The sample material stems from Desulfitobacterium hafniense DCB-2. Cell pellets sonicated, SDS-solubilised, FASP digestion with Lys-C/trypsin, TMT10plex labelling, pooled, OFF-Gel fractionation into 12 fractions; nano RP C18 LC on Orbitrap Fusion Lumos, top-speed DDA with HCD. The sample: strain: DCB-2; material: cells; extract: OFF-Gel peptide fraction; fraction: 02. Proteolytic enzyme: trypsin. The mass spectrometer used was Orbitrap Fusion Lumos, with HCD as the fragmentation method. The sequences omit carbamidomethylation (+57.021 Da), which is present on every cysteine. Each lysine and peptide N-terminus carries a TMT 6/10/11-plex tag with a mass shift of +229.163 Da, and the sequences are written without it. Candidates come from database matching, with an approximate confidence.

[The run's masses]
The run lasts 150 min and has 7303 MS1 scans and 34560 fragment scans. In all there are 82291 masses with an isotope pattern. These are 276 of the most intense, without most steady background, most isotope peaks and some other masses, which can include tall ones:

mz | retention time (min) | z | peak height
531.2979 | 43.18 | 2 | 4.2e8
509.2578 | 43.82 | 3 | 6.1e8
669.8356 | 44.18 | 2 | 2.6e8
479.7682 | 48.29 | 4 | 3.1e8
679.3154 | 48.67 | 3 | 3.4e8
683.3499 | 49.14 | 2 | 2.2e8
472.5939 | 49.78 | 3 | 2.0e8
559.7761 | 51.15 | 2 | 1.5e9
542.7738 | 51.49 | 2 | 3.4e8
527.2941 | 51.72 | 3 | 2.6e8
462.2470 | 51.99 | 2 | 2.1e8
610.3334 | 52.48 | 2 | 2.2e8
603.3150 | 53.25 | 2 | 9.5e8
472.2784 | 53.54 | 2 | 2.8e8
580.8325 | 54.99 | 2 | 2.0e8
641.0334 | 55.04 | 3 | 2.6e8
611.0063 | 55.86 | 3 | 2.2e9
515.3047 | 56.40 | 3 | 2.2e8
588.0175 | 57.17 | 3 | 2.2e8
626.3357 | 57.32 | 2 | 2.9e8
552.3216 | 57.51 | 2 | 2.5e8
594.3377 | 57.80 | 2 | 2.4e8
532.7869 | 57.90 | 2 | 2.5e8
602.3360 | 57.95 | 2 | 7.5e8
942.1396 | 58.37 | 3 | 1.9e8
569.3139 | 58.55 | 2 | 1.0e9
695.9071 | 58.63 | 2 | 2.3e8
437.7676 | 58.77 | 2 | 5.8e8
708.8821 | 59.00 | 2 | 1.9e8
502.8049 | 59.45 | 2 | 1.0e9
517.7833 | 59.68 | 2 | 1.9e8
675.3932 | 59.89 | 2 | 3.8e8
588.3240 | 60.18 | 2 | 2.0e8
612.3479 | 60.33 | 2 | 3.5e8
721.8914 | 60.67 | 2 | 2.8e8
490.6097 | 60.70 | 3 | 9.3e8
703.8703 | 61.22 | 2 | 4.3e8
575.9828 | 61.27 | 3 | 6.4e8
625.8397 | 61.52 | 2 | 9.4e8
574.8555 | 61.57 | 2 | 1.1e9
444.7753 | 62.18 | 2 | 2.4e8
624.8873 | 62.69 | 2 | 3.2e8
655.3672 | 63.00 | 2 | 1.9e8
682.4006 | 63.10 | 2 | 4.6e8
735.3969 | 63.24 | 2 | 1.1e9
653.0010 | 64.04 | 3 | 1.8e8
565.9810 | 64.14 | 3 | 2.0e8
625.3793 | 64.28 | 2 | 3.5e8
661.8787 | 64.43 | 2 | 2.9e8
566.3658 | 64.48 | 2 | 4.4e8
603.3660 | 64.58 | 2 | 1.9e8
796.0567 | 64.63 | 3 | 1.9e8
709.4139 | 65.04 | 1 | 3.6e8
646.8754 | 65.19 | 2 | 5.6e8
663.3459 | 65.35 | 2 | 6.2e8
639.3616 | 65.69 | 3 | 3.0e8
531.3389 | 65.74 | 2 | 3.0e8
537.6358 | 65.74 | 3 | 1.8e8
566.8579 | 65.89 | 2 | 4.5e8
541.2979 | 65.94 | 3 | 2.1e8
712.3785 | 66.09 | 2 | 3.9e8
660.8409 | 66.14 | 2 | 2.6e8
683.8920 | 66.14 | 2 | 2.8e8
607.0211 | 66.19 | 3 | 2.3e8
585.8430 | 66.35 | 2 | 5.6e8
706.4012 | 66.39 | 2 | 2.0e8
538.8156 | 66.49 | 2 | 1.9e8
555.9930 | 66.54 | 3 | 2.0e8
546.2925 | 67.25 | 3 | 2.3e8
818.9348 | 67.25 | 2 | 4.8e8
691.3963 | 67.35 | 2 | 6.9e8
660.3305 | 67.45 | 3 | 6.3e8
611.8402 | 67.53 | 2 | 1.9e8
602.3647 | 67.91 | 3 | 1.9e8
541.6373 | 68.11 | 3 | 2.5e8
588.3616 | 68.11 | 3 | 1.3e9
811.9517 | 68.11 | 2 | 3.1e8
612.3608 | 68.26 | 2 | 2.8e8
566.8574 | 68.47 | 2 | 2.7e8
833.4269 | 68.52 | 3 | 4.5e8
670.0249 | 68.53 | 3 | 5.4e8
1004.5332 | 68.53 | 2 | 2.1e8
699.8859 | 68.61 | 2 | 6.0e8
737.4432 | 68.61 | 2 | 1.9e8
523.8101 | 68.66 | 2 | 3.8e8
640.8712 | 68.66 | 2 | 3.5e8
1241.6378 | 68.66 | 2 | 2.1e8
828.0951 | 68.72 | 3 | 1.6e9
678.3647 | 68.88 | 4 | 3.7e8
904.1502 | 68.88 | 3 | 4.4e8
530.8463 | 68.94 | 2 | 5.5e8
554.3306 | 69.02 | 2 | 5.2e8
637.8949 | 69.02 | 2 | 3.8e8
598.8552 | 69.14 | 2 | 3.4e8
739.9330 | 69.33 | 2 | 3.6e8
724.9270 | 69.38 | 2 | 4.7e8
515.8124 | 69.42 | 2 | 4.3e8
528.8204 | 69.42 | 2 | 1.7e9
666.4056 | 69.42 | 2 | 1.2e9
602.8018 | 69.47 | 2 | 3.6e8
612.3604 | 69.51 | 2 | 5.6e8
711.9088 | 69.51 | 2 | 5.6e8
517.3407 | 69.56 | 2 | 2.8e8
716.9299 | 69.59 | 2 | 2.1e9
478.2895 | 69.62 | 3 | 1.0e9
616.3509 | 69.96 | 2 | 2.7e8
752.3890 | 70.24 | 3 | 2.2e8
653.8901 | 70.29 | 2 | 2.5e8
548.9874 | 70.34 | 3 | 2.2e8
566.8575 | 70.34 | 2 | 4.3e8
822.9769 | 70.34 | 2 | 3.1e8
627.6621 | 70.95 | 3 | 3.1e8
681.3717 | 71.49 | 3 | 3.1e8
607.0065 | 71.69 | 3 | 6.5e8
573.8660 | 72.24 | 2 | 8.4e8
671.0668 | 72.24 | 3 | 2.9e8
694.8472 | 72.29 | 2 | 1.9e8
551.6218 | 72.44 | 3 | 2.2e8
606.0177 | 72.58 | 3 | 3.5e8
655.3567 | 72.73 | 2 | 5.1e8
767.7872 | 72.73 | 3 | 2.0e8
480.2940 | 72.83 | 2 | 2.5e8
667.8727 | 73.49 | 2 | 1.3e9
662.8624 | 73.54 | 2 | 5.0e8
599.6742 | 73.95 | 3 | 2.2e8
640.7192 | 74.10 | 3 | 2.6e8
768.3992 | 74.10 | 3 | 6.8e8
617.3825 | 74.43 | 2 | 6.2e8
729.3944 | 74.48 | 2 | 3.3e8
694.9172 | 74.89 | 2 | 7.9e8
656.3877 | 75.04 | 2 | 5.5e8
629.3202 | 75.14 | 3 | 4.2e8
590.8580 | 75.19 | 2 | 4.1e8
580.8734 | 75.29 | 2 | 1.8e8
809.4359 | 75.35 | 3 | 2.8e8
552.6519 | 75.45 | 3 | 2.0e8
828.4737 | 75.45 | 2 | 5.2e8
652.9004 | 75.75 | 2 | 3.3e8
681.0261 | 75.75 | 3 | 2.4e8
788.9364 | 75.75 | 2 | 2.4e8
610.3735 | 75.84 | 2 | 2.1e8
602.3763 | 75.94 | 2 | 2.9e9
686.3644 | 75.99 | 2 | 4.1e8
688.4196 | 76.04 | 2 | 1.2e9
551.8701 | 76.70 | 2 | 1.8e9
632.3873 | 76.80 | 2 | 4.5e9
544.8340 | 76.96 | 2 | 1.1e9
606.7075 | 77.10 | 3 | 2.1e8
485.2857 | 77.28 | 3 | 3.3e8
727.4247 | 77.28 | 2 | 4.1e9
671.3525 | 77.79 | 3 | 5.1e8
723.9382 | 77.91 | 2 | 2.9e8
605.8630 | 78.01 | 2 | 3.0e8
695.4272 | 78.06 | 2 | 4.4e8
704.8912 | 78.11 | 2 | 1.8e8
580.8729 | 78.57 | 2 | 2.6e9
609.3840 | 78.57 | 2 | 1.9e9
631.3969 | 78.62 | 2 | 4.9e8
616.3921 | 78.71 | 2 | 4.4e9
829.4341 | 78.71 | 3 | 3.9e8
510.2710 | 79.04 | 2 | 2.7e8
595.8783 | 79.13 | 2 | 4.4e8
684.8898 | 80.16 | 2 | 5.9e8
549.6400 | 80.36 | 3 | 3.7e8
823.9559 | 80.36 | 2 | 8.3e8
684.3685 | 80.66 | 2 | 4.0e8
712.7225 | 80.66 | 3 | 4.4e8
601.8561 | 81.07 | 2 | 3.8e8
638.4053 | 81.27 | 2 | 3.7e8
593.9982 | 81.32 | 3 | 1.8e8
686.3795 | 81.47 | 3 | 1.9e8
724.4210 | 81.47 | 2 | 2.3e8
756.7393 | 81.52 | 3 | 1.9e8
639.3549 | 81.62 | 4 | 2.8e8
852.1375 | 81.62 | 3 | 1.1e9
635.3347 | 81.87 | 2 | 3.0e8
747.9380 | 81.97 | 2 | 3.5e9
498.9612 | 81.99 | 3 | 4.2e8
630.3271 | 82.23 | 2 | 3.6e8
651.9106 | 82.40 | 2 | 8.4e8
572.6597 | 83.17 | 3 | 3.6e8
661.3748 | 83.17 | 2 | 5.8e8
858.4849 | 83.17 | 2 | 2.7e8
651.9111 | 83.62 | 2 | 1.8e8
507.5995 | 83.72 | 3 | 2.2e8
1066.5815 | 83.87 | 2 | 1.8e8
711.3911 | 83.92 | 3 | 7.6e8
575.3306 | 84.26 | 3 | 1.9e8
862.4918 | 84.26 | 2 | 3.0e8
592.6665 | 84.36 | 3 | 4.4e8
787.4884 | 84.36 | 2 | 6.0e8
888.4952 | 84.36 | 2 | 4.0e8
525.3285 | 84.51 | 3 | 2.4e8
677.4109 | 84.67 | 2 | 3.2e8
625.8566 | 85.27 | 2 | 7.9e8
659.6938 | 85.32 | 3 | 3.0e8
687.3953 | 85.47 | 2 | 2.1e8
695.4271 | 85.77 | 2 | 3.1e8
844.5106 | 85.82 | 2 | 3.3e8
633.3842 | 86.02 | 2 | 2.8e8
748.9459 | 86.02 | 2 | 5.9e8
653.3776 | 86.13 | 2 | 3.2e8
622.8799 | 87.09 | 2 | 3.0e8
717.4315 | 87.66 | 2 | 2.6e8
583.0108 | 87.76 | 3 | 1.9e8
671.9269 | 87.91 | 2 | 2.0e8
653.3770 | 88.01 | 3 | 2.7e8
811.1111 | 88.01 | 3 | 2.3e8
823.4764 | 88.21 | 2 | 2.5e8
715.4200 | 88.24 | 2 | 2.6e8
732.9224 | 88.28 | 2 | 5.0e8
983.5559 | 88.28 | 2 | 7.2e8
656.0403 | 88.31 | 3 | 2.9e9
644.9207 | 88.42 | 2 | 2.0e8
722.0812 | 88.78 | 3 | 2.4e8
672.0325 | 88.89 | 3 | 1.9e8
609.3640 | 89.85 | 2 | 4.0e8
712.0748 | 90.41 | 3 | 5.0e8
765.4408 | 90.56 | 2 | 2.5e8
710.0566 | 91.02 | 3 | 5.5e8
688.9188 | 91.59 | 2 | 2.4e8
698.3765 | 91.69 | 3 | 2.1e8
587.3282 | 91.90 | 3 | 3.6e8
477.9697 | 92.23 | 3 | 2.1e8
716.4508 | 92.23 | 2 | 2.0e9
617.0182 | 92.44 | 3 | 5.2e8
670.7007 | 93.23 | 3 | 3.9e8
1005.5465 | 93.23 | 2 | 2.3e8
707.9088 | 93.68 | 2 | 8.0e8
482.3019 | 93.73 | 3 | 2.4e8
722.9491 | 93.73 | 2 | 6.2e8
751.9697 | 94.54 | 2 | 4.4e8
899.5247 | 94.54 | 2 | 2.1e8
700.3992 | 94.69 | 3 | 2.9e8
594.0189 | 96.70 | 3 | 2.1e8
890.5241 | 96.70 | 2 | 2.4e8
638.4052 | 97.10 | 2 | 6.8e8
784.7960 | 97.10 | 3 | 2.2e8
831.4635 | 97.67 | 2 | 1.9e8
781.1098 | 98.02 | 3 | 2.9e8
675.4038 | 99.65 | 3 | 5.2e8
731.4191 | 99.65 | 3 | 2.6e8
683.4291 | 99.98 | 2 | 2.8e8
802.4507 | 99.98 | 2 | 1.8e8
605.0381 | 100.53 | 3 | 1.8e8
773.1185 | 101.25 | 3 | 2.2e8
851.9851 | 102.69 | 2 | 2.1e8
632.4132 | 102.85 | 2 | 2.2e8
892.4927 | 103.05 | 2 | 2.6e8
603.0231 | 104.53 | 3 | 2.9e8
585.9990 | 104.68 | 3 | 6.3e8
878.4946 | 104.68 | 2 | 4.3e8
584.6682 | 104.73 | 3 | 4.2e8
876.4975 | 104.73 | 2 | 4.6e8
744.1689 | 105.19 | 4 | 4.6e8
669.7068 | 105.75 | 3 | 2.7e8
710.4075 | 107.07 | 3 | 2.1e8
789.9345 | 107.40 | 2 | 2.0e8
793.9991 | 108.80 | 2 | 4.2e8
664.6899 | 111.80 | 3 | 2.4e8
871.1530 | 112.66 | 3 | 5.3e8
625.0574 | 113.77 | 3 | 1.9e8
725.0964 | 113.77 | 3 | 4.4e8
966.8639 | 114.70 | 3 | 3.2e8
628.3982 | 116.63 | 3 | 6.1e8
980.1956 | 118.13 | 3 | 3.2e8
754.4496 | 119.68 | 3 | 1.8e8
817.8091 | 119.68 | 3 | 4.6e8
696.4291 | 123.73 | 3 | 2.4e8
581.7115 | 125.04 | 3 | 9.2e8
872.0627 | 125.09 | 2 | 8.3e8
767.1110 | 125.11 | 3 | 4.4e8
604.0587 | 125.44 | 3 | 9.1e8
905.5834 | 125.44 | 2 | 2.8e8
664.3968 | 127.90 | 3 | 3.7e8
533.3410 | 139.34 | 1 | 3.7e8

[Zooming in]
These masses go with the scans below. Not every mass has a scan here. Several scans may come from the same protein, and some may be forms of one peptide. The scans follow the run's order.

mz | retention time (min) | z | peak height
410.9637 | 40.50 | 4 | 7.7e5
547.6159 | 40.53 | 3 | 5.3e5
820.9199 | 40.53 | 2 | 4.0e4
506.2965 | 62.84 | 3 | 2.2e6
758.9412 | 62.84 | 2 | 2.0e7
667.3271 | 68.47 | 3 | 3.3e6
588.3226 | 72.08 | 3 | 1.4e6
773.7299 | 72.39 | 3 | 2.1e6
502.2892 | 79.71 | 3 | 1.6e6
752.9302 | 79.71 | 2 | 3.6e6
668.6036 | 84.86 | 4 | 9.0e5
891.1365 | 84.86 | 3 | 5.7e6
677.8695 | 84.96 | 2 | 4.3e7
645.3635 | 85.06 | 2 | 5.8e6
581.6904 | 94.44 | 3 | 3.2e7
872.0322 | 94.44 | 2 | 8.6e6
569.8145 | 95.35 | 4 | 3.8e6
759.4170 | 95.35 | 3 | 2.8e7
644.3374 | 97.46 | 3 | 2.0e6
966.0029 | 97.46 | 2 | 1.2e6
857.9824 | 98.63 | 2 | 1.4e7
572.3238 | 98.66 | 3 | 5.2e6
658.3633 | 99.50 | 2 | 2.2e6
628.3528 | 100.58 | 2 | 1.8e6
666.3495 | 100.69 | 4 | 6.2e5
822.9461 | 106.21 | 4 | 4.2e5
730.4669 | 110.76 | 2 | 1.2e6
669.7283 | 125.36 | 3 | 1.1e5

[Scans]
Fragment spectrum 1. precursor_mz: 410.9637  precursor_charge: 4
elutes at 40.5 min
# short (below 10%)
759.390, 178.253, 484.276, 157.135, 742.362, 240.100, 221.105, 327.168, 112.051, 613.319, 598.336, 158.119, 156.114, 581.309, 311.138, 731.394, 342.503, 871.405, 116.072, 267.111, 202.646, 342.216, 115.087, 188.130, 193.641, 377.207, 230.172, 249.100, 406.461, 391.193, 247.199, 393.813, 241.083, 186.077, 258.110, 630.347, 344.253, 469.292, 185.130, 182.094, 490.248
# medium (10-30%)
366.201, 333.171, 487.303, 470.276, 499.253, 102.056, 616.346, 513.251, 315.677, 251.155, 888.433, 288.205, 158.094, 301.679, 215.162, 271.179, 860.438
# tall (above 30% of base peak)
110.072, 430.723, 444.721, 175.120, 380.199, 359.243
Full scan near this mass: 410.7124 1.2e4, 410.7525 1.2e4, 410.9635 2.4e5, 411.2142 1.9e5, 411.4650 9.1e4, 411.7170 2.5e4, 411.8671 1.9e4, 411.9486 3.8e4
Leading candidate: RDEEEHEQALR
Conf.: firm
Runners-up: nothing close
Protein: Rubrerythrin diiron-binding domain-containing protein (Dhaf_1750, B8FPY2)
Identified fragments:
  110.072 H immonium
  444.721 b5++
  175.120 y1+
  380.199 b4++
  359.243 y3+
  487.303 y4+
  470.276 y4-NH3+
  102.056 E immonium
  616.346 y5+
  513.251 b6++
  315.677 b3++
  251.155 b2++
  888.433 b5+
  288.205 y2+
  158.094 y1-NH3+
  271.179 y2-NH3+
  860.438 a5+
  759.390 b4+
  484.276 b2-NH3+
  157.135 internal AL-CO
  742.362 b4-NH3+
  240.100 internal EQ-H2O
  613.319 b3-NH3+
  598.336 y5-H2O+
  731.394 a4+
  342.503 b6+++
  871.405 b5-NH3+
  267.111 internal EH
  342.216 y3-NH3+
  193.641 b1++
  377.207 y6++
  230.172 cleaved tag
  249.100 internal EH-H2O
  406.461 precursor-H2O++++
  258.110 internal EQ
  630.347 b3+
  469.292 y4-H2O+
  185.130 internal AL

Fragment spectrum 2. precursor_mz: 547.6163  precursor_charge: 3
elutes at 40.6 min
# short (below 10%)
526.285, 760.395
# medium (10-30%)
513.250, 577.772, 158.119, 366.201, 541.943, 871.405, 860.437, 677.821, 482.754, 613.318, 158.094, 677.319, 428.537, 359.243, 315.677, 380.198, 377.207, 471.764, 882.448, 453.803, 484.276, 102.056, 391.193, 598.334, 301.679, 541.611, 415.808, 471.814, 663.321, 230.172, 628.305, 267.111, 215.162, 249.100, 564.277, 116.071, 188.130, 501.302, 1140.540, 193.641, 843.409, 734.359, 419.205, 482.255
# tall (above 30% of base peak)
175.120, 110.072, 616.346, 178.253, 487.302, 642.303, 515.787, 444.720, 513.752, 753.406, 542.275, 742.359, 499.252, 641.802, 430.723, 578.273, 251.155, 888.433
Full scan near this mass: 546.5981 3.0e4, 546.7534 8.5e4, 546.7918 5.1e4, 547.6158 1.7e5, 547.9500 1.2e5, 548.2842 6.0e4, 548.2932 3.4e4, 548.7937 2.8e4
Same neutral mass as scan 1, in a different charge state and at about the same time. Recurring here: that scan's b5+, b5++, b6++, y1+, y3+, y4+, y5+ and y6++.
Leading candidate: RDEEEHEQALR
Conf.: firm
Runners-up: nothing close
Protein: Rubrerythrin diiron-binding domain-containing protein (Dhaf_1750, B8FPY2)
Identified fragments:
  175.120 y1+
  110.072 H immonium
  616.346 y5+
  487.302 y4+
  444.720 b5++
  753.406 y6+
  542.275 precursor-NH3+++ M+1
  742.359 b4-NH3+
  641.802 b8++
  578.273 b7++ M+1
  251.155 b2++
  888.433 b5+
  513.250 b6++
  577.772 b7++
  541.943 precursor-NH3+++
  871.405 b5-NH3+
  860.437 a5+
  677.821 b9++ M+1
  613.318 b3-NH3+
  158.094 y1-NH3+
  677.319 b9++
  359.243 y3+
  315.677 b3++
  380.198 b4++
  377.207 y6++
  882.448 y7+
  484.276 b2-NH3+
  102.056 E immonium
  598.334 y5-H2O+
  541.611 precursor-H2O+++
  230.172 cleaved tag
  267.111 internal EH
  249.100 internal EH-H2O
  501.302 b2+
  1140.540 y9+
  193.641 b1++

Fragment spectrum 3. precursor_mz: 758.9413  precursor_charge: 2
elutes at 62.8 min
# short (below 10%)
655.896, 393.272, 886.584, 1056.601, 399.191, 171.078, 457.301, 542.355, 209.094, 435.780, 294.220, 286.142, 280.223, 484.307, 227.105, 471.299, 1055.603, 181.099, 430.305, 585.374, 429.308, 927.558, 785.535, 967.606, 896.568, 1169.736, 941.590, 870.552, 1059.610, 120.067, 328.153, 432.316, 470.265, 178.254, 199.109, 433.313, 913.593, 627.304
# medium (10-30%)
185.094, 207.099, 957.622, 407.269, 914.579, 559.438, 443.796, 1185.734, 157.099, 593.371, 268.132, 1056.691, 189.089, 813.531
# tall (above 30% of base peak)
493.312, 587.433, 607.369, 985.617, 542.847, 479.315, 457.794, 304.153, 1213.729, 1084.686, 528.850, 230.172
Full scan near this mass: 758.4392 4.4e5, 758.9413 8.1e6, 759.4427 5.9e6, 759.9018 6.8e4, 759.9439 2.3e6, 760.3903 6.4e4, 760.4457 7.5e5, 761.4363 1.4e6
Leading candidate: KPETAVEPST
Conf.: firm
Runners-up: nothing close
Protein: Probable membrane transporter protein (Dhaf_0238, B8G0N7)
Identified fragments:
  493.312 b5++
  587.433 b1+
  607.369 b7++
  985.617 b5+
  542.847 b6++
  304.153 y3+
  1213.729 b7+
  1084.686 b6+
  230.172 cleaved tag
  185.094 internal PS
  207.099 y2+
  957.622 a5+
  914.579 b4+
  559.438 a1+
  1185.734 a7+
  157.099 internal PS-CO
  1056.691 a6+
  189.089 y2-H2O+
  813.531 b3+
  655.896 b8++
  886.584 a4+
  399.191 internal PETA
  209.094 internal PE-H2O
  286.142 y3-H2O+
  484.307 b5-H2O++
  227.105 internal PE
  785.535 a3+
  967.606 b5-H2O+
  896.568 b4-H2O+
  120.067 y1+
  328.153 internal PET
  199.109 internal PE-CO
  627.304 internal PETAVE

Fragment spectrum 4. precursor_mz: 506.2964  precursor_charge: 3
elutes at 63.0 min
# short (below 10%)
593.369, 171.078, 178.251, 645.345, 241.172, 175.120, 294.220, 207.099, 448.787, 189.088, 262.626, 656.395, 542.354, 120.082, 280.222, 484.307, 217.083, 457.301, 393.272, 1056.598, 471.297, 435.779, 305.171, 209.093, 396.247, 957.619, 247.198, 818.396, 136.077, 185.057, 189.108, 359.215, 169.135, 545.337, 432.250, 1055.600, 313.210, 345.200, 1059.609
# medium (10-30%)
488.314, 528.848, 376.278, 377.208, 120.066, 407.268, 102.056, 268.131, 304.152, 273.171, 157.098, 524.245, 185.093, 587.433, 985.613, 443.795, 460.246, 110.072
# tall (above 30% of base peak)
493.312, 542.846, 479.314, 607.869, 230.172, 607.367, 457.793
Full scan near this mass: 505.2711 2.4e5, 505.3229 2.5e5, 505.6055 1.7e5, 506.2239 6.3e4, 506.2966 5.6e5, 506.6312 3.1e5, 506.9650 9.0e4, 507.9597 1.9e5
Same neutral mass as scan 3, at another charge and at about the same time. Recurring here: scan 3's b1+, b5+, b5++, b6++, b7++, y1+, y2+ and y3+.
Leading candidate: KPETAVEPST
Conf.: firm
Runners-up: nothing close
Protein: Probable membrane transporter protein (Dhaf_0238, B8G0N7)
Identified fragments:
  493.312 b5++
  542.846 b6++
  607.869 b7++ M+1
  230.172 cleaved tag
  607.367 b7++
  457.793 b4++
  120.066 y1+
  407.268 b3++
  102.056 y1-H2O+
  304.152 y3+
  157.098 internal PS-CO
  185.093 internal PS
  587.433 b1+
  985.613 b5+
  294.220 b1++
  207.099 y2+
  448.787 b4-H2O++
  189.088 y2-H2O+
  484.307 b5-H2O++
  957.619 a5+

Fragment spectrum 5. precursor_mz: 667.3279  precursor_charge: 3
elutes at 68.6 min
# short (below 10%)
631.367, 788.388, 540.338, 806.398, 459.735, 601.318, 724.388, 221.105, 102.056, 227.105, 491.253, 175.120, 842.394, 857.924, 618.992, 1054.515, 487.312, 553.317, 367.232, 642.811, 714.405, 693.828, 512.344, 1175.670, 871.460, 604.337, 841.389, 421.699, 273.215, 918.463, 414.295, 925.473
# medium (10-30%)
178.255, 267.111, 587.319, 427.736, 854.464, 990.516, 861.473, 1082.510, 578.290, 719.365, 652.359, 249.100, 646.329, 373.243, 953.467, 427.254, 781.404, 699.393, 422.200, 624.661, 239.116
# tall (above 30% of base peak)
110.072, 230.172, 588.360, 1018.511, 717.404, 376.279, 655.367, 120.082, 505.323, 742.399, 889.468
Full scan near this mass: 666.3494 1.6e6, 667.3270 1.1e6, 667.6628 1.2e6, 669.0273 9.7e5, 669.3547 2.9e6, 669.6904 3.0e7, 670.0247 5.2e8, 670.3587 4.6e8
Leading candidate: M(ox)NLDSFEHEM(ox)EK
Conf.: firm
Runners-up: nothing close
Protein: Zinc finger SWIM domain protein (Dhaf_2005, B8FRC7)
Identified fragments:
  110.072 H immonium
  230.172 cleaved tag
  588.360 y3-CH4SO+
  1018.511 b7-CH4SO+
  717.404 y4-CH4SO+
  376.279 y1+
  655.367 b4-CH4SO+
  120.082 F immonium
  505.323 y2+
  742.399 b5-CH4SO+
  889.468 b6-CH4SO+
  427.736 y5-CH4SO++
  854.464 y5-CH4SO+
  1082.510 b7+
  719.365 b4+
  652.359 y3+
  953.467 b6+
  427.254 b2-CH4SO+
  781.404 y4+
  788.388 b5-H2O+
  540.338 b3-CH4SO+
  806.398 b5+
  459.735 y5++
  102.056 E immonium
  491.253 b2+
  1054.515 a7+
  487.312 y2-H2O+
  604.337 b3+
  918.463 y5+
  925.473 a6+

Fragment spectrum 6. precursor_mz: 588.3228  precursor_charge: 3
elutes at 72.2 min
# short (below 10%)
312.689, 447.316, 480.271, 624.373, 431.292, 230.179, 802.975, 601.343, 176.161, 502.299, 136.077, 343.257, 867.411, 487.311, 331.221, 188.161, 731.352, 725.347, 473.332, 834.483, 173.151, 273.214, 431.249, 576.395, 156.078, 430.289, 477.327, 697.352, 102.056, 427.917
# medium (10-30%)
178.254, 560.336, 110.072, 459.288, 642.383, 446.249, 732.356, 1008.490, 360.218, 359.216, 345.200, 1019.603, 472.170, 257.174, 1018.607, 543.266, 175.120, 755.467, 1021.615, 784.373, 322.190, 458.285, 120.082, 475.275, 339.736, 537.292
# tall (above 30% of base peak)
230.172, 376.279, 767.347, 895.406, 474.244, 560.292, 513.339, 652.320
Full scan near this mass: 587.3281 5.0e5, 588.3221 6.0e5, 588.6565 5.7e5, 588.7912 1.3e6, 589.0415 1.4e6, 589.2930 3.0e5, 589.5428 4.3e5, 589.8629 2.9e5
Leading candidate: SYGDDQLLEHK
Conf.: firm
Runners-up: nothing close
Protein: Histidinol dehydrogenase (hisD, B8FP19)
Identified fragments:
  230.172 cleaved tag
  376.279 y1+
  767.347 b5+
  895.406 b6+
  513.339 y2+
  652.320 b4+
  110.072 H immonium
  642.383 y3+
  1008.490 b7+
  257.174 y2++
  755.467 y4+
  537.292 b3+
  312.689 y3-H2O++
  480.271 b2+
  624.373 y3-H2O+
  136.077 Y immonium
  867.411 a6+
  102.056 E immonium

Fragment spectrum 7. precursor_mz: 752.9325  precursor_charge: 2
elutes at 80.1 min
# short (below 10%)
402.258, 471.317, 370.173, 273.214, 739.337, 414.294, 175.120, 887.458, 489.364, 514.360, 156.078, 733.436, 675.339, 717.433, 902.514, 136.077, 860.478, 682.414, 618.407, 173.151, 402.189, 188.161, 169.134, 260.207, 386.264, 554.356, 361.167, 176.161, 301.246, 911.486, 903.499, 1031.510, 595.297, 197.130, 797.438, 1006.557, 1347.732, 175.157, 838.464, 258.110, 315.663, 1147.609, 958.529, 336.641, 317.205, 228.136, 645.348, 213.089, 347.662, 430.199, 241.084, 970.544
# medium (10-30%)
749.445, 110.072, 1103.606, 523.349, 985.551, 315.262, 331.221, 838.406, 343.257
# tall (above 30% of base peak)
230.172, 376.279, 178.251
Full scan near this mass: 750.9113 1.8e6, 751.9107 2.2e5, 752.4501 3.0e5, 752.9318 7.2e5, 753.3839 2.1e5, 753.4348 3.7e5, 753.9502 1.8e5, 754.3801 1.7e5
Leading candidate: TAPLCDELK
Conf.: firm
Runners-up: nothing close
Protein: Glycerol kinase (glpK, B8FXS7)
Identified fragments:
  230.172 cleaved tag
  376.279 y1+
  1103.606 y7+
  331.221 b1+
  402.258 b2+
  471.317 a3+
  887.458 b6+
  489.364 y2+
  733.436 y4+
  618.407 y3+
  1006.557 y6+

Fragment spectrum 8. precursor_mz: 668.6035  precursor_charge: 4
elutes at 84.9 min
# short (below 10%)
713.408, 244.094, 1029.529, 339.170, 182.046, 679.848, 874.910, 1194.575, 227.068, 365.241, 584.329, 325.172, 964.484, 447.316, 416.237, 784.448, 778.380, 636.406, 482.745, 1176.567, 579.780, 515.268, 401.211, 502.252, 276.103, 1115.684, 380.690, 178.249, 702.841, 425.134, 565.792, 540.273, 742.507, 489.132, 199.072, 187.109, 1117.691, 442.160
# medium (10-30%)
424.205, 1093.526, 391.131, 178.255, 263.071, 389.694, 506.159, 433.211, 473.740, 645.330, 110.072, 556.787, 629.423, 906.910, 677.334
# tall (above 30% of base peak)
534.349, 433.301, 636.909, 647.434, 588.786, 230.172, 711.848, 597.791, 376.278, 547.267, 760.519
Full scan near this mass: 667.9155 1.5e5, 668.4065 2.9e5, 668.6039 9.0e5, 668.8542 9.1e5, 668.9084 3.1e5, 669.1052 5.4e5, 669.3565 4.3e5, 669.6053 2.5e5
Leading candidate: YM(ox)HTSVETIDM(ox)QDVILTGK
Conf.: firm
Runners-up: nothing close
Protein: Peptidase M42 family protein (Dhaf_2768, B8FX73)
Identified fragments:
  534.349 y3+
  433.301 y2+
  647.434 y4+
  588.786 b8-H2O++
  230.172 cleaved tag
  711.848 b10++
  597.791 b8++
  376.278 y1+
  547.267 b7++
  760.519 y5+
  424.205 b5-H2O++
  1093.526 b7+
  391.131 internal DM(ox)Q
  263.071 internal DM(ox)
  389.694 b4++
  506.159 internal DM(ox)QD
  433.211 b5++
  473.740 b6-H2O++
  645.330 b9-H2O++
  110.072 H immonium
  629.423 y4-H2O+
  906.910 b13++
  677.334 b3+
  244.094 internal QD
  1029.529 b7-CH4SO+
  339.170 b3++
  1194.575 b8+
  365.241 a1+
  964.484 b6+
  778.380 b4+
  482.745 b6++
  1176.567 b8-H2O+
  276.103 internal M(ox)Q
  380.690 b4-H2O++
  702.841 b10-H2O++
  540.273 b2+
  742.507 y5-H2O+
  187.109 internal SV

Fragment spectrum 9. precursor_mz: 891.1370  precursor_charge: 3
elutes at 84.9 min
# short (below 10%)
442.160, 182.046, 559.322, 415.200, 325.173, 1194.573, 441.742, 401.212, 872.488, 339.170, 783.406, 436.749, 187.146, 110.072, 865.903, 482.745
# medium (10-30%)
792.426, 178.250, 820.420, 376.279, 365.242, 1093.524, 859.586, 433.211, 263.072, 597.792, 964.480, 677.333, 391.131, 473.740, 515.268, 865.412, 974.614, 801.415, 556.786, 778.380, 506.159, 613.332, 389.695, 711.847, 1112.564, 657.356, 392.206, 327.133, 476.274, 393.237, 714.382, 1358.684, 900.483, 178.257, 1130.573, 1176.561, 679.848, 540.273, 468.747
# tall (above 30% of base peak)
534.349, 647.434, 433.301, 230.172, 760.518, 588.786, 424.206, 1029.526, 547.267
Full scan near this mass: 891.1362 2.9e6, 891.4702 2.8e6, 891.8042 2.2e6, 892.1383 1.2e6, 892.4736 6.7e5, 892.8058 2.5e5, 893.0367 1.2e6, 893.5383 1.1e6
Same neutral mass as scan 8, at another charge and at about the same time. Shared peaks include that scan's b8+, b8++, b10++, y1+, y2+, y3+, y4+ and y5+.
Leading candidate: YM(ox)HTSVETIDM(ox)QDVILTGK
Conf.: firm
Runners-up: nothing close
Protein: Peptidase M42 family protein (Dhaf_2768, B8FX73)
Identified fragments:
  534.349 y3+
  647.434 y4+
  433.301 y2+
  230.172 cleaved tag
  760.518 y5+
  588.786 b8-H2O++
  424.206 b5-H2O++
  1029.526 b7-CH4SO+
  547.267 b7++
  376.279 y1+
  365.242 a1+
  1093.524 b7+
  859.586 y6+
  433.211 b5++
  263.072 internal DM(ox)
  597.792 b8++
  964.480 b6+
  677.333 b3+
  391.131 internal DM(ox)Q
  473.740 b6-H2O++
  865.412 b5+
  974.614 y7+
  801.415 b5-CH4SO+
  778.380 b4+
  506.159 internal DM(ox)QD
  613.332 b3-CH4SO+
  389.695 b4++
  711.847 b10++
  476.274 b2-CH4SO+
  393.237 b1+
  714.382 b4-CH4SO+
  1358.684 b10-CH4SO+
  900.483 b6-CH4SO+
  1130.573 b8-CH4SO+
  1176.561 b8-H2O+
  540.273 b2+
  1194.573 b8+
  339.170 b3++
  110.072 H immonium
  482.745 b6++

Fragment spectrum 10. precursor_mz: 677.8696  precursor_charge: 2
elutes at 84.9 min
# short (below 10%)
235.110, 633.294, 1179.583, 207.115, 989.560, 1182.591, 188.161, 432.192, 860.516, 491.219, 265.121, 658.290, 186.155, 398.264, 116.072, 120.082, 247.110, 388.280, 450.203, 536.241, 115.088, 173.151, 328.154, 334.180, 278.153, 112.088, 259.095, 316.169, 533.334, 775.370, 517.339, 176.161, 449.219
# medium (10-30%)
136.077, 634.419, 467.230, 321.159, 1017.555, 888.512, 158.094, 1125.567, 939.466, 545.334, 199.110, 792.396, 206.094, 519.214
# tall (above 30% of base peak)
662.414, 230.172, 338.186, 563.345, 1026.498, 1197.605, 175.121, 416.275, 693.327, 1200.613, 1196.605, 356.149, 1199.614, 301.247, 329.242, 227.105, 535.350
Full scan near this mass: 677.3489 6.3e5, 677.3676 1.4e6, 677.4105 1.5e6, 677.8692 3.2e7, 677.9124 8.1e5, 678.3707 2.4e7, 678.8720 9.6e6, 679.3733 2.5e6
Leading candidate: VSFVPEEYR
Conf.: firm
Runners-up: nothing close
Protein: uroporphyrinogen-III C-methyltransferase (Dhaf_3353, B8G2M1)
Identified fragments:
  662.414 b4+
  230.172 cleaved tag
  338.186 y2+
  563.345 b3+
  1026.498 y8+
  175.121 y1+
  416.275 b2+
  693.327 y5+
  356.149 internal PEE
  301.247 a1+
  329.242 b1+
  227.105 internal PE
  535.350 a3+
  136.077 Y immonium
  634.419 a4+
  467.230 y3+
  321.159 y2-NH3+
  1017.555 b7+
  888.512 b6+
  158.094 y1-NH3+
  939.466 y7+
  545.334 b3-H2O+
  199.110 internal PE-CO
  792.396 y6+
  519.214 internal PEEY
  235.110 internal SF
  207.115 internal SF-CO
  989.560 a7+
  860.516 a6+
  398.264 b2-H2O+
  120.082 F immonium
  388.280 a2+
  450.203 y3-NH3+
  334.180 internal SFV
  112.088 R-NH3 immonium
  259.095 internal EE
  316.169 internal SFV-H2O
  775.370 y6-NH3+
  449.219 y3-H2O+

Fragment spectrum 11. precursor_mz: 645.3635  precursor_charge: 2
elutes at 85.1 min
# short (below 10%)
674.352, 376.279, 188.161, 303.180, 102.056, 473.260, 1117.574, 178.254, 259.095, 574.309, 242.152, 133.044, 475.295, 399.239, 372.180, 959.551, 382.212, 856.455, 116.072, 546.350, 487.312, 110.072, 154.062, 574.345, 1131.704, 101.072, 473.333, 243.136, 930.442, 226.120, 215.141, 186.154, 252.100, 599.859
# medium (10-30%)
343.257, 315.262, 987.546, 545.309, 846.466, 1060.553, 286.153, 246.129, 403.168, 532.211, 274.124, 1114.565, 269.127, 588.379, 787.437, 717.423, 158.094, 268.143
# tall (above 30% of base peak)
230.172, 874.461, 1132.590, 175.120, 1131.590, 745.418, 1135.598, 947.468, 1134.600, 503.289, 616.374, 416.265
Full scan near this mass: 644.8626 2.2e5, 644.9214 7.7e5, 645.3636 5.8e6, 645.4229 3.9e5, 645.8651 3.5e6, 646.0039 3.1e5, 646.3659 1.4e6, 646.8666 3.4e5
Leading candidate: ICLEELQR
Conf.: firm
Runners-up: nothing close
Protein: Peptidase M42 family protein (Dhaf_2768, B8FX73)
Identified fragments:
  230.172 cleaved tag
  874.461 b5+
  175.120 y1+
  745.418 b4+
  947.468 y7+
  503.289 b2+
  616.374 b3+
  416.265 y3+
  343.257 b1+
  315.262 a1+
  987.546 b6+
  545.309 y4+
  846.466 a5+
  286.153 y2-NH3+
  246.129 internal CL-CO
  403.168 internal CLE
  532.211 internal CLEE
  274.124 internal CL
  588.379 a3+
  787.437 y6+
  717.423 a4+
  158.094 y1-NH3+
  674.352 y5+
  303.180 y2+
  102.056 E immonium
  259.095 internal EE
  242.152 internal LQ
  133.044 C(cam) immonium
  475.295 a2+
  399.239 y3-NH3+
  372.180 internal LEE
  959.551 a6+
  856.455 b5-H2O+
  101.072 Q immonium
  243.136 internal LE
  930.442 y7-NH3+
  215.141 internal LE-CO

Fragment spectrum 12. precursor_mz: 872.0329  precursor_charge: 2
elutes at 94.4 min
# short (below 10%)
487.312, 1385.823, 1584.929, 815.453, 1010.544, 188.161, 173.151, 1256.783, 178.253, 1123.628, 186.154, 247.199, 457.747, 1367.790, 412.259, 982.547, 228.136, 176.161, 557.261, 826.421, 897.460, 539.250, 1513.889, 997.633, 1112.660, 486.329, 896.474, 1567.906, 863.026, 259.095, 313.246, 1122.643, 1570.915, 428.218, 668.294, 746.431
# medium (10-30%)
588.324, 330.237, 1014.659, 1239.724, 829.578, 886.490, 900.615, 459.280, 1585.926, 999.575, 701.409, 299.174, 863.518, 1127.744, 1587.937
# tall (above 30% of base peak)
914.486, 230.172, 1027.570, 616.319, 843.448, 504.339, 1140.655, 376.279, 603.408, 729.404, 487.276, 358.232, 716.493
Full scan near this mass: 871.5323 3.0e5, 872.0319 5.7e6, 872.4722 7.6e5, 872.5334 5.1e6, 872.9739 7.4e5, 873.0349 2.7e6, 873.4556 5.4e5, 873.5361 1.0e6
Leading candidate: QEEINALLVQK
Conf.: firm
Runners-up: nothing close
Protein: uroporphyrinogen-III C-methyltransferase (Dhaf_3353, B8G2M1)
Identified fragments:
  914.486 b6+
  230.172 cleaved tag
  1027.570 b7+
  616.319 b3+
  843.448 b5+
  504.339 y2+
  1140.655 b8+
  376.279 y1+
  603.408 y3+
  729.404 b4+
  487.276 b2+
  358.232 b1+
  716.493 y4+
  588.324 a3+
  330.237 a1+
  1014.659 y7+
  1239.724 b9+
  829.578 y5+
  886.490 a6+
  900.615 y6+
  459.280 a2+
  999.575 a7+
  701.409 a4+
  299.174 internal INA
  863.518 precursor-NH3++
  1127.744 y8+
  487.312 y2-NH3+
  1385.823 y10+
  815.453 a5+
  1010.544 b7-NH3+
  1256.783 y9+
  1123.628 b8-NH3+
  1367.790 b10+
  412.259 internal INAL
  228.136 internal IN
  826.421 b5-NH3+
  897.460 b6-NH3+
  997.633 y7-NH3+
  1112.660 a8+
  486.329 y2-H2O+
  896.474 b6-H2O+
  863.026 precursor-H2O++
  259.095 internal EE
  1122.643 b8-H2O+
  428.218 internal EINA

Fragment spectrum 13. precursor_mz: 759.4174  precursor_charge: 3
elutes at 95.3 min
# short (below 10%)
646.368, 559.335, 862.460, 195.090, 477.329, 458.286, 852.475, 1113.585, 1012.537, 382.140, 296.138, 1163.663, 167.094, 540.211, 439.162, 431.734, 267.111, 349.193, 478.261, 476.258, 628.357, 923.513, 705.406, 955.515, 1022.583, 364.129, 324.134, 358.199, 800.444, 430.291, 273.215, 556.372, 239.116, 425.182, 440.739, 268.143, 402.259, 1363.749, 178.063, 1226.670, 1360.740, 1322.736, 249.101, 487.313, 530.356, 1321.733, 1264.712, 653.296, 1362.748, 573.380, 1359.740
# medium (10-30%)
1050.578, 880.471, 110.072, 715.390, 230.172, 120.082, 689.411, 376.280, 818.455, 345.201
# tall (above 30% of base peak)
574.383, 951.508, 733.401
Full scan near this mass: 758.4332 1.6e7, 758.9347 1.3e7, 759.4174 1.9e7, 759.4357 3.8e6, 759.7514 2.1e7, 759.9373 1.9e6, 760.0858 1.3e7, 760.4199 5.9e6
Leading candidate: DLTSSFAVITGHEDPTK
Conf.: firm
Runners-up: nothing close
Protein: uroporphyrinogen-III C-methyltransferase (Dhaf_3353, B8G2M1)
Identified fragments:
  574.383 y3+
  951.508 b7+
  733.401 b5+
  1050.578 b8+
  880.471 b6+
  110.072 H immonium
  715.390 b5-H2O+
  230.172 cleaved tag
  120.082 F immonium
  689.411 y4+
  376.280 y1+
  818.455 y5+
  345.201 b1+
  646.368 b4+
  559.335 b3+
  862.460 b6-H2O+
  195.090 internal GH
  477.329 y2+
  458.286 b2+
  852.475 a6+
  1113.585 y8+
  1012.537 y7+
  382.140 internal HED
  296.138 internal TGH
  1163.663 b9+
  167.094 internal GH-CO
  439.162 internal GHED
  267.111 internal HE
  478.261 y6++
  628.357 b4-H2O+
  923.513 a7+
  705.406 a5+
  955.515 y6+
  1022.583 a8+
  364.129 internal HED-H2O
  324.134 internal GHE
  800.444 y5-H2O+
  430.291 a2+
  556.372 y3-H2O+
  239.116 internal HE-CO
  425.182 internal TGHE
  1226.670 y9+
  1322.736 b11+ M+1
  249.101 internal HE-H2O
  1321.733 b11+
  1264.712 b10+

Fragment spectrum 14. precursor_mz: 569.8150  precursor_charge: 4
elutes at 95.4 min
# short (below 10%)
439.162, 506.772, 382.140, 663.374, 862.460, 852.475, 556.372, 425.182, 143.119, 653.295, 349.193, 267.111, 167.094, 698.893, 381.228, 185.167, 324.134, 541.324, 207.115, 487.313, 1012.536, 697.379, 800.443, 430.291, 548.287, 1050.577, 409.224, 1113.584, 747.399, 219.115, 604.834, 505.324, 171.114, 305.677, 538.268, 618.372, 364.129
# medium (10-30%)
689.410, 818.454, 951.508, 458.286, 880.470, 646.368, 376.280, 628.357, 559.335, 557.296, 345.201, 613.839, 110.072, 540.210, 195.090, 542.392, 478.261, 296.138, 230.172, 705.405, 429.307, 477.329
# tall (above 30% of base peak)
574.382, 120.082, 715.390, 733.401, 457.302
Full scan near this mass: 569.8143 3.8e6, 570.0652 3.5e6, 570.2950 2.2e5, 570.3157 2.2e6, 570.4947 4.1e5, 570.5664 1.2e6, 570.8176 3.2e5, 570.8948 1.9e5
The same neutral mass as scan 13, at another charge and at about the same time. Shared peaks include scan 13's y1+, y2+, y3+, y4+, y5+, y6++, y7+ and y8+.
Leading candidate: DLTSSFAVITGHEDPTK
Conf.: firm
Runners-up: nothing close
Protein: uroporphyrinogen-III C-methyltransferase (Dhaf_3353, B8G2M1)
Identified fragments:
  574.382 y3+
  120.082 F immonium
  715.390 b5-H2O+
  733.401 b5+
  689.410 y4+
  818.454 y5+
  951.508 b7+
  458.286 b2+
  880.470 b6+
  646.368 b4+
  376.280 y1+
  628.357 b4-H2O+
  559.335 b3+
  557.296 y8++
  345.201 b1+
  613.839 y9++
  110.072 H immonium
  195.090 internal GH
  478.261 y6++
  296.138 internal TGH
  230.172 cleaved tag
  705.405 a5+
  477.329 y2+
  439.162 internal GHED
  506.772 y7++
  382.140 internal HED
  663.374 y10++
  862.460 b6-H2O+
  852.475 a6+
  556.372 y3-H2O+
  425.182 internal TGHE
  143.119 internal AV-CO
  267.111 internal HE
  167.094 internal GH-CO
  698.893 y11++
  324.134 internal GHE
  541.324 b3-H2O+
  1012.536 y7+
  800.443 y5-H2O+
  430.291 a2+
  548.287 y8-H2O++
  1050.577 b8+
  409.224 internal ITGH
  1113.584 y8+
  219.115 internal FA
  604.834 y9-H2O++
  171.114 internal AV
  618.372 a4+
  364.129 internal HED-H2O

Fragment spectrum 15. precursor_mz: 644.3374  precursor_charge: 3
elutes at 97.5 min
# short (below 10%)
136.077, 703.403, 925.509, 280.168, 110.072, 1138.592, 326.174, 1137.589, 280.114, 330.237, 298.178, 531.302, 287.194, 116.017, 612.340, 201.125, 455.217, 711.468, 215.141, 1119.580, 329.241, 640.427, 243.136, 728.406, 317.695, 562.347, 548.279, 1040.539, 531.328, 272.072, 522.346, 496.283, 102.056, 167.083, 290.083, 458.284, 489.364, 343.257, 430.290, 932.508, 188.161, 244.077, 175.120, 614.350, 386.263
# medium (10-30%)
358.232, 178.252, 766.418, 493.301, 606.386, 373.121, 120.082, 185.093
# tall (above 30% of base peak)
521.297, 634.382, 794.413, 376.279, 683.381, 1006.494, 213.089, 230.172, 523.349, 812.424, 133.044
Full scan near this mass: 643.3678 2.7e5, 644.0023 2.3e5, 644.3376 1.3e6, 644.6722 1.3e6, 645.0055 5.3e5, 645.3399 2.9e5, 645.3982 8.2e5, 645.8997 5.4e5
Leading candidate: GAYICPDIECFK
Conf.: firm
Runners-up: nothing close
Protein: YlxR domain-containing protein (Dhaf_3678, B8FR08)
Identified fragments:
  521.297 b3+
  634.382 b4+
  794.413 b5+
  376.279 y1+
  683.381 y3+
  1006.494 b7+
  213.089 internal PD
  230.172 cleaved tag
  523.349 y2+
  812.424 y4+
  133.044 C(cam) immonium
  358.232 b2+
  766.418 a5+
  493.301 a3+
  606.386 a4+
  373.121 internal CPD
  120.082 F immonium
  185.093 internal PD-CO
  136.077 Y immonium
  925.509 y5+
  1138.592 y7+ M+1
  326.174 internal PDI
  1137.589 y7+
  330.237 a2+
  287.194 b1+
  455.217 internal PDIE
  215.141 internal IE-CO
  1119.580 b8+
  243.136 internal IE
  1040.539 y6+
  272.072 internal EC-H2O
  102.056 E immonium
  290.083 internal EC

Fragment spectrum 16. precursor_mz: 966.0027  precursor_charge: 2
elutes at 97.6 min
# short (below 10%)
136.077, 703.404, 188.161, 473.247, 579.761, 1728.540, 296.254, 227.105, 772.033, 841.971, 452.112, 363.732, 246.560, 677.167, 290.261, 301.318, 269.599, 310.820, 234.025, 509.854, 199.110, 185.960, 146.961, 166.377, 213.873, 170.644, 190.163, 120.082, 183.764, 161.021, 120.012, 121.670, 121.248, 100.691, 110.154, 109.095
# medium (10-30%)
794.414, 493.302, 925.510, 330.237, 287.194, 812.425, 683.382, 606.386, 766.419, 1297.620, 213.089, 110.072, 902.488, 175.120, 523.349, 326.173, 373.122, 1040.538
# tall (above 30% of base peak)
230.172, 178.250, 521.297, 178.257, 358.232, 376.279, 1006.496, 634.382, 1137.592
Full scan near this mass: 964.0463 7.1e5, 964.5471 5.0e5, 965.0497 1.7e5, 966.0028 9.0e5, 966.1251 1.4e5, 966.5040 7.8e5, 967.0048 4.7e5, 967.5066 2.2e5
Same neutral mass as scan 15, in a different charge state and at about the same time. Shared peaks include scan 15's b7+, y1+, y2+, y3+, y4+, y5+, y6+ and y7+.
Leading candidate: GAYICPDIECFK
Conf.: firm
Runners-up: nothing close
Protein: YlxR domain-containing protein (Dhaf_3678, B8FR08)
Identified fragments:
  230.172 cleaved tag
  521.297 b3+
  358.232 b2+
  376.279 y1+
  1006.496 b7+
  634.382 b4+
  1137.592 y7+
  794.414 b5+
  493.302 a3+
  925.510 y5+
  330.237 a2+
  287.194 b1+
  812.425 y4+
  683.382 y3+
  606.386 a4+
  766.419 a5+
  1297.620 y8+
  213.089 internal PD
  523.349 y2+
  326.173 internal PDI
  373.122 internal CPD
  1040.538 y6+
  136.077 Y immonium
  120.082 F immonium

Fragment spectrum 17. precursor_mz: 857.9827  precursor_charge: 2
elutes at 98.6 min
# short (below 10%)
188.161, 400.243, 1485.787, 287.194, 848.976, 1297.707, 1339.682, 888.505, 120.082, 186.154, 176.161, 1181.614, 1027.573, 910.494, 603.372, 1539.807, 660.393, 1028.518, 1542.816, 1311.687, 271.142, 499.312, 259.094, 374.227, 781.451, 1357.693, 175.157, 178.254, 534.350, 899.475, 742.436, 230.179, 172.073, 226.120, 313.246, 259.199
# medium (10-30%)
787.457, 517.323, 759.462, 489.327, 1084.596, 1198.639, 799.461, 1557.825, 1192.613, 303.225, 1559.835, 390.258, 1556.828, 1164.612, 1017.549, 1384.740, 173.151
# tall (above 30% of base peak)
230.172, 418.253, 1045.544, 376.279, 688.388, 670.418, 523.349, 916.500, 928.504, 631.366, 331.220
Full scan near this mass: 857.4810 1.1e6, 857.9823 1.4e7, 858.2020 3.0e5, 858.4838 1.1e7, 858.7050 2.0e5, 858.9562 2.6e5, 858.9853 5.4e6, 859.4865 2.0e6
Leading candidate: TSVNGVEEFFK
Conf.: firm
Runners-up: nothing close
Protein: uroporphyrinogen-III C-methyltransferase (Dhaf_3353, B8G2M1)
Identified fragments:
  230.172 cleaved tag
  418.253 b2+
  1045.544 b8+
  376.279 y1+
  688.388 b5+
  670.418 y3+
  523.349 y2+
  916.500 b7+
  928.504 y5+
  631.366 b4+
  331.220 b1+
  787.457 b6+
  517.323 b3+
  759.462 a6+
  489.327 a3+
  1084.596 y7+
  1198.639 y8+
  799.461 y4+
  1192.613 b9+
  303.225 a1+
  390.258 a2+
  1164.612 a9+
  1017.549 a8+
  1384.740 y10+
  400.243 b2-H2O+
  848.976 precursor-H2O++
  1297.707 y9+
  1339.682 b10+
  888.505 a7+
  120.082 F immonium
  1181.614 y8-NH3+
  1027.573 y6+
  910.494 y5-H2O+
  603.372 a4+
  660.393 a5+
  1028.518 b8-NH3+
  1311.687 a10+
  271.142 internal VNG
  499.312 b3-H2O+
  259.094 internal EE
  781.451 y4-H2O+
  899.475 b7-NH3+
  172.073 internal NG

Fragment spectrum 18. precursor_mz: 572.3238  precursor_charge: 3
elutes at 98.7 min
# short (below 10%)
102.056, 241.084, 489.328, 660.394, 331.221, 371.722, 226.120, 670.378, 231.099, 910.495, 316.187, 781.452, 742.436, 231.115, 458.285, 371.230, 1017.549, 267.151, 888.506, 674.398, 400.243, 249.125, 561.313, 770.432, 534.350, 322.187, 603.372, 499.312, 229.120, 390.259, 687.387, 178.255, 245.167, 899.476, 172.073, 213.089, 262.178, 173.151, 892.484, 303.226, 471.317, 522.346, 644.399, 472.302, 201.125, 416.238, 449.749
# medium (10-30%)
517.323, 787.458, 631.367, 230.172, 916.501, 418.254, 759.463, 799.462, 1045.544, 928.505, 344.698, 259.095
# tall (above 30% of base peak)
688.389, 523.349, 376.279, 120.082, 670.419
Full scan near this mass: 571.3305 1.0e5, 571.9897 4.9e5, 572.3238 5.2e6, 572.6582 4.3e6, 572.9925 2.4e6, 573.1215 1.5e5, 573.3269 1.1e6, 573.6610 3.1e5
Same neutral mass as scan 17, at another charge and at about the same time. The peaks in common include that scan's b6+, b7+, b8+, y1+, y2+, y3+, y4+ and y5+.
Leading candidate: TSVNGVEEFFK
Conf.: firm
Runners-up: nothing close
Protein: uroporphyrinogen-III C-methyltransferase (Dhaf_3353, B8G2M1)
Identified fragments:
  688.389 b5+
  523.349 y2+
  376.279 y1+
  120.082 F immonium
  670.419 y3+
  517.323 b3+
  787.458 b6+
  631.367 b4+
  230.172 cleaved tag
  916.501 b7+
  418.254 b2+
  759.463 a6+
  799.462 y4+
  1045.544 b8+
  928.505 y5+
  259.095 internal EE
  102.056 E immonium
  241.084 internal EE-H2O
  489.328 a3+
  660.394 a5+
  331.221 b1+
  670.378 b5-H2O+
  231.099 internal EE-CO
  910.495 y5-H2O+
  781.452 y4-H2O+
  1017.549 a8+
  888.506 a7+
  400.243 b2-H2O+
  770.432 b6-NH3+
  603.372 a4+
  499.312 b3-H2O+
  229.120 internal VE
  390.259 a2+
  899.476 b7-NH3+
  172.073 internal NG
  262.178 y2++
  303.226 a1+
  201.125 internal VE-CO

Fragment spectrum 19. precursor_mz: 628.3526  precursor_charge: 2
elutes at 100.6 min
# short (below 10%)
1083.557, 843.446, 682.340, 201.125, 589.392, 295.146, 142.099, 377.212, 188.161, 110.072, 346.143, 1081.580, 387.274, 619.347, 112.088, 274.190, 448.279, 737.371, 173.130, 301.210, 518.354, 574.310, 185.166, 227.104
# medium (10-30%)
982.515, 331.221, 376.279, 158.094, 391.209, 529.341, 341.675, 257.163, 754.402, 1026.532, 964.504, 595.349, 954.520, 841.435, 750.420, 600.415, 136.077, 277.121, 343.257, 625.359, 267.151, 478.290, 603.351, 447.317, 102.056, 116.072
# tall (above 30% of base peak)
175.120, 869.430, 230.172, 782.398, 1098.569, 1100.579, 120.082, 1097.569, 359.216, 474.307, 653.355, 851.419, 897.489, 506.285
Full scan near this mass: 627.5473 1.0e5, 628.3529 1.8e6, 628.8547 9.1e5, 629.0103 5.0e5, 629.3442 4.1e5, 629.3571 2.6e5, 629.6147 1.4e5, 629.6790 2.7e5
Leading candidate: EFFESLVR
Conf.: firm
Runners-up: nothing close
Protein: 4-alpha-glucanotransferase (Dhaf_3195, B8G1G2)
Identified fragments:
  175.120 y1+
  869.430 b5+
  230.172 cleaved tag
  782.398 b4+
  120.082 F immonium
  359.216 b1+
  474.307 y4+
  653.355 b3+
  851.419 b5-H2O+
  897.489 y7+
  506.285 b2+
  982.515 b6+
  331.221 a1+
  158.094 y1-NH3+
  257.163 y2-NH3+
  754.402 a4+
  964.504 b6-H2O+
  954.520 a6+
  841.435 a5+
  750.420 y6+
  277.121 internal FE
  625.359 a3+
  267.151 internal FF-CO
  478.290 a2+
  603.351 y5+
  102.056 E immonium
  201.125 internal SL
  295.146 internal FF
  1081.580 b7+
  387.274 y3+
  619.347 precursor-H2O++
  112.088 R-NH3 immonium
  274.190 y2+
  173.130 internal SL-CO

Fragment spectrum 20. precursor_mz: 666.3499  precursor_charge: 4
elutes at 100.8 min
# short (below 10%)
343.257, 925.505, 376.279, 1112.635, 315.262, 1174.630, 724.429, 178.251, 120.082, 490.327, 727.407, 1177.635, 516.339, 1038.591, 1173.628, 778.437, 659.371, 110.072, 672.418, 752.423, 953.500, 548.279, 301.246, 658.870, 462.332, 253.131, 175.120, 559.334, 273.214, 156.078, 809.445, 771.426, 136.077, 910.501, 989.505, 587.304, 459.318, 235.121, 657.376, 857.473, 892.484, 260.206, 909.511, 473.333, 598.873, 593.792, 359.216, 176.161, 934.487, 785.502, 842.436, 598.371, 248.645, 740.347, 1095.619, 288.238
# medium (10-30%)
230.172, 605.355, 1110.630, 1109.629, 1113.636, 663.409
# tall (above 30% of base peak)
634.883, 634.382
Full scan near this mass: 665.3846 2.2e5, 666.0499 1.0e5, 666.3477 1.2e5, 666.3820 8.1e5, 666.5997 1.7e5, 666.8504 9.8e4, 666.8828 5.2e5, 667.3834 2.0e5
Leading candidate: no confident match

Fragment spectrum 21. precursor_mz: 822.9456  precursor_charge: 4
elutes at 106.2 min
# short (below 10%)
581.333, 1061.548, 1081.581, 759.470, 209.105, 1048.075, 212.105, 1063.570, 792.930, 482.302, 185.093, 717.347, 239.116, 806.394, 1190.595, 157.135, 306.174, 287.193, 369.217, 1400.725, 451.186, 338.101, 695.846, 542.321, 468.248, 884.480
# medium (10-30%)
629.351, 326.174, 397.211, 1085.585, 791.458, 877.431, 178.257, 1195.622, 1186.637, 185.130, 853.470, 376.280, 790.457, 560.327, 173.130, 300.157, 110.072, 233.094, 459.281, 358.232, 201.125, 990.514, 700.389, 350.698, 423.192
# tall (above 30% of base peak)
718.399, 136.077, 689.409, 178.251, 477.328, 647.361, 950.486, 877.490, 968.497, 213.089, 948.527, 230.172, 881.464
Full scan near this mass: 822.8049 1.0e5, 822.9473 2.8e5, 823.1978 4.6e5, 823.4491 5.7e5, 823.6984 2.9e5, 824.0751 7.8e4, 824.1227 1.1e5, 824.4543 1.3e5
Leading candidate: GATTSAYSLNPDLAIAIDVTHASTPDTK
Conf.: firm
Runners-up: nothing close
Protein: Peptidase M42 family protein (Dhaf_2768, B8FX73)
Identified fragments:
  718.399 b6+
  136.077 Y immonium
  689.409 y4+
  477.328 y2+
  647.361 b5+
  950.486 b8-H2O+
  877.490 y6+
  968.497 b8+
  213.089 internal PD
  948.527 y7+
  230.172 cleaved tag
  881.464 b7+
  629.351 b5-H2O+
  326.174 internal PDL
  397.211 internal PDLA
  1085.585 y8+
  1195.622 b10+
  1186.637 y9+
  185.130 internal LA
  853.470 a7+
  376.280 y1+
  790.457 y5+
  560.327 b4+
  173.130 internal SL-CO
  300.157 internal DLA
  110.072 H immonium
  459.281 b3+
  358.232 b2+
  201.125 internal SL
  700.389 b6-H2O+
  423.192 internal TSAY
  581.333 internal PDLAIA
  1081.581 b9+
  209.105 internal HA
  212.105 internal NP
  1063.570 b9-H2O+
  792.930 y13++
  185.093 internal PD-CO
  239.116 internal TH
  157.135 internal LA-CO
  287.193 b1+
  1400.725 y11+
  542.321 b4-H2O+

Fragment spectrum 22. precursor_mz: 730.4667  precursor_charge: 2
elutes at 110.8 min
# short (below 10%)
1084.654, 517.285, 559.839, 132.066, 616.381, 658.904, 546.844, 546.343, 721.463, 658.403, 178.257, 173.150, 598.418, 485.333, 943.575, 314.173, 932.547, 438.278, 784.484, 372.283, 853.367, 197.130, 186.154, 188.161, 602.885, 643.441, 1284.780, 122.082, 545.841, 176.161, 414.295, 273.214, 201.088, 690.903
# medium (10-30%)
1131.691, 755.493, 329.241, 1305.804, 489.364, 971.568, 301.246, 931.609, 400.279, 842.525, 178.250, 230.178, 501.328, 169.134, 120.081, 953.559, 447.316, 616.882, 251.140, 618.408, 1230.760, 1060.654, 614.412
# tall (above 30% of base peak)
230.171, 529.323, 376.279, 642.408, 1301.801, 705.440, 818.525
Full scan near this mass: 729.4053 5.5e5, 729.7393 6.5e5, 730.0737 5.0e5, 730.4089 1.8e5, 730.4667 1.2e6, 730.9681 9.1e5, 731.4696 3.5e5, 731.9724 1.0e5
Leading candidate: VAEILSEIK
Conf.: firm
Runners-up: nothing close
Protein: Histidinol dehydrogenase (hisD, B8FP19)
Identified fragments:
  230.171 cleaved tag
  529.323 b3+
  376.279 y1+
  642.408 b4+
  705.440 y4+
  818.525 y5+
  1131.691 y8+
  755.493 b5+
  329.241 b1+
  489.364 y2+
  971.568 b7+
  301.246 a1+
  931.609 y6+
  400.279 b2+
  842.525 b6+
  501.328 a3+
  953.559 b7-H2O+
  618.408 y3+
  1060.654 y7+
  614.412 a4+
  1084.654 b8+
  721.463 precursor-H2O++
  943.575 a7+
  314.173 internal AEI
  372.283 a2+
  201.088 internal AE

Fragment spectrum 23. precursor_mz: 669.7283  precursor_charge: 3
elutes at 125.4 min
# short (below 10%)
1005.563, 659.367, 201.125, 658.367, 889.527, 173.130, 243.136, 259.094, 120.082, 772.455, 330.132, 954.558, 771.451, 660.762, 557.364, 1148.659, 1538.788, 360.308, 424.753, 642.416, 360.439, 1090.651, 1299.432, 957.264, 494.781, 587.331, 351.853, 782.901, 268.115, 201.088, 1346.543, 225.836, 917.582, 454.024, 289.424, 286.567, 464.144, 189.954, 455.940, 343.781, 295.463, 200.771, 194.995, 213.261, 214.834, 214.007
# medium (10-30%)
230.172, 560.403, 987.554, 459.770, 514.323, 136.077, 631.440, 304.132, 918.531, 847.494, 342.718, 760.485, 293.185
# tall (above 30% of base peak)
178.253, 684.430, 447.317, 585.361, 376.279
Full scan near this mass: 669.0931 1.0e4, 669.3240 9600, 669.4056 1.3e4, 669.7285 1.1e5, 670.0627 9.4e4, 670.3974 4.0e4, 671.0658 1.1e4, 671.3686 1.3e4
Leading candidate: no reliable match

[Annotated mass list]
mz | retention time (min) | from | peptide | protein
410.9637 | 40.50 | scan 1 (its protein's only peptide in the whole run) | RDEEEHEQALR | Rubrerythrin diiron-binding domain-containing protein (B8FPY2) (rests on one peptide)
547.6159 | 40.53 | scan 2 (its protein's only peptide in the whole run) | RDEEEHEQALR | Rubrerythrin diiron-binding domain-containing protein (B8FPY2) (rests on one peptide)
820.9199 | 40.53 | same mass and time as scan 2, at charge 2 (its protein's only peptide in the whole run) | RDEEEHEQALR | Rubrerythrin diiron-binding domain-containing protein (B8FPY2) (rests on one peptide)
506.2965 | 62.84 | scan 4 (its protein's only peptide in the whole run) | KPETAVEPST | Probable membrane transporter protein (B8G0N7) (rests on one peptide)
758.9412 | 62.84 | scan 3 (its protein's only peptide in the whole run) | KPETAVEPST | Probable membrane transporter protein (B8G0N7) (rests on one peptide)
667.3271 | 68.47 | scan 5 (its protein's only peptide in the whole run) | M(ox)NLDSFEHEM(ox)EK | Zinc finger SWIM domain protein (B8FRC7) (rests on one peptide)
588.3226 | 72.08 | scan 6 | SYGDDQLLEHK | hisD
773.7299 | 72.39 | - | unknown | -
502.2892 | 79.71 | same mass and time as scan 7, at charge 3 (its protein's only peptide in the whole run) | TAPLCDELK | glpK (rests on one peptide)
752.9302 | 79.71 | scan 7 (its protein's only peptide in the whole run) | TAPLCDELK | glpK (rests on one peptide)
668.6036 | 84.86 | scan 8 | YM(ox)HTSVETIDM(ox)QDVILTGK | Peptidase M42 family protein (B8FX73)
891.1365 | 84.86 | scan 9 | YM(ox)HTSVETIDM(ox)QDVILTGK | Peptidase M42 family protein (B8FX73)
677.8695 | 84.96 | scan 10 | VSFVPEEYR | uroporphyrinogen-III C-methyltransferase (B8G2M1)
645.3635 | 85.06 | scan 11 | ICLEELQR | Peptidase M42 family protein (B8FX73)
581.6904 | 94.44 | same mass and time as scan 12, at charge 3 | QEEINALLVQK | uroporphyrinogen-III C-methyltransferase (B8G2M1)
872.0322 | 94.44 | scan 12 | QEEINALLVQK | uroporphyrinogen-III C-methyltransferase (B8G2M1)
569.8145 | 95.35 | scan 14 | DLTSSFAVITGHEDPTK | uroporphyrinogen-III C-methyltransferase (B8G2M1)
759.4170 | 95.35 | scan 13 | DLTSSFAVITGHEDPTK | uroporphyrinogen-III C-methyltransferase (B8G2M1)
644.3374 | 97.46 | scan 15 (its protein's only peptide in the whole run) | GAYICPDIECFK | YlxR domain-containing protein (B8FR08) (rests on one peptide)
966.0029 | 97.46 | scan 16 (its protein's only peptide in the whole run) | GAYICPDIECFK | YlxR domain-containing protein (B8FR08) (rests on one peptide)
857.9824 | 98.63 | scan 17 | TSVNGVEEFFK | uroporphyrinogen-III C-methyltransferase (B8G2M1)
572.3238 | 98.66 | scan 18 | TSVNGVEEFFK | uroporphyrinogen-III C-methyltransferase (B8G2M1)
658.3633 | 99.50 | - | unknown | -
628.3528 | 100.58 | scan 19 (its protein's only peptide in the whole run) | EFFESLVR | 4-alpha-glucanotransferase (B8G1G2) (rests on one peptide)
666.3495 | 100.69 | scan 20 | unknown | -
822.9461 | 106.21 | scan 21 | GATTSAYSLNPDLAIAIDVTHASTPDTK | Peptidase M42 family protein (B8FX73)
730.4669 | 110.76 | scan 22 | VAEILSEIK | hisD
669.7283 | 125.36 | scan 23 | unknown | -

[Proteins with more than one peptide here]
- Scans 6 and 22: 2 peptides of Histidinol dehydrogenase (hisD, B8FP19). These scans cover residues 18-37 of its 426 residues.
- Scans 8, 9, 11 and 21: 3 peptides of Peptidase M42 family protein (Dhaf_2768, B8FX73). These scans cover residues 189-196, 217-244 and 316-334 of its 353 residues.
- Scans 10, 12, 13, 14, 17 and 18: 4 peptides of uroporphyrinogen-III C-methyltransferase (Dhaf_3353, B8G2M1). These scans cover residues 67-77, 136-152, 313-323 and 358-366 of its 504 residues.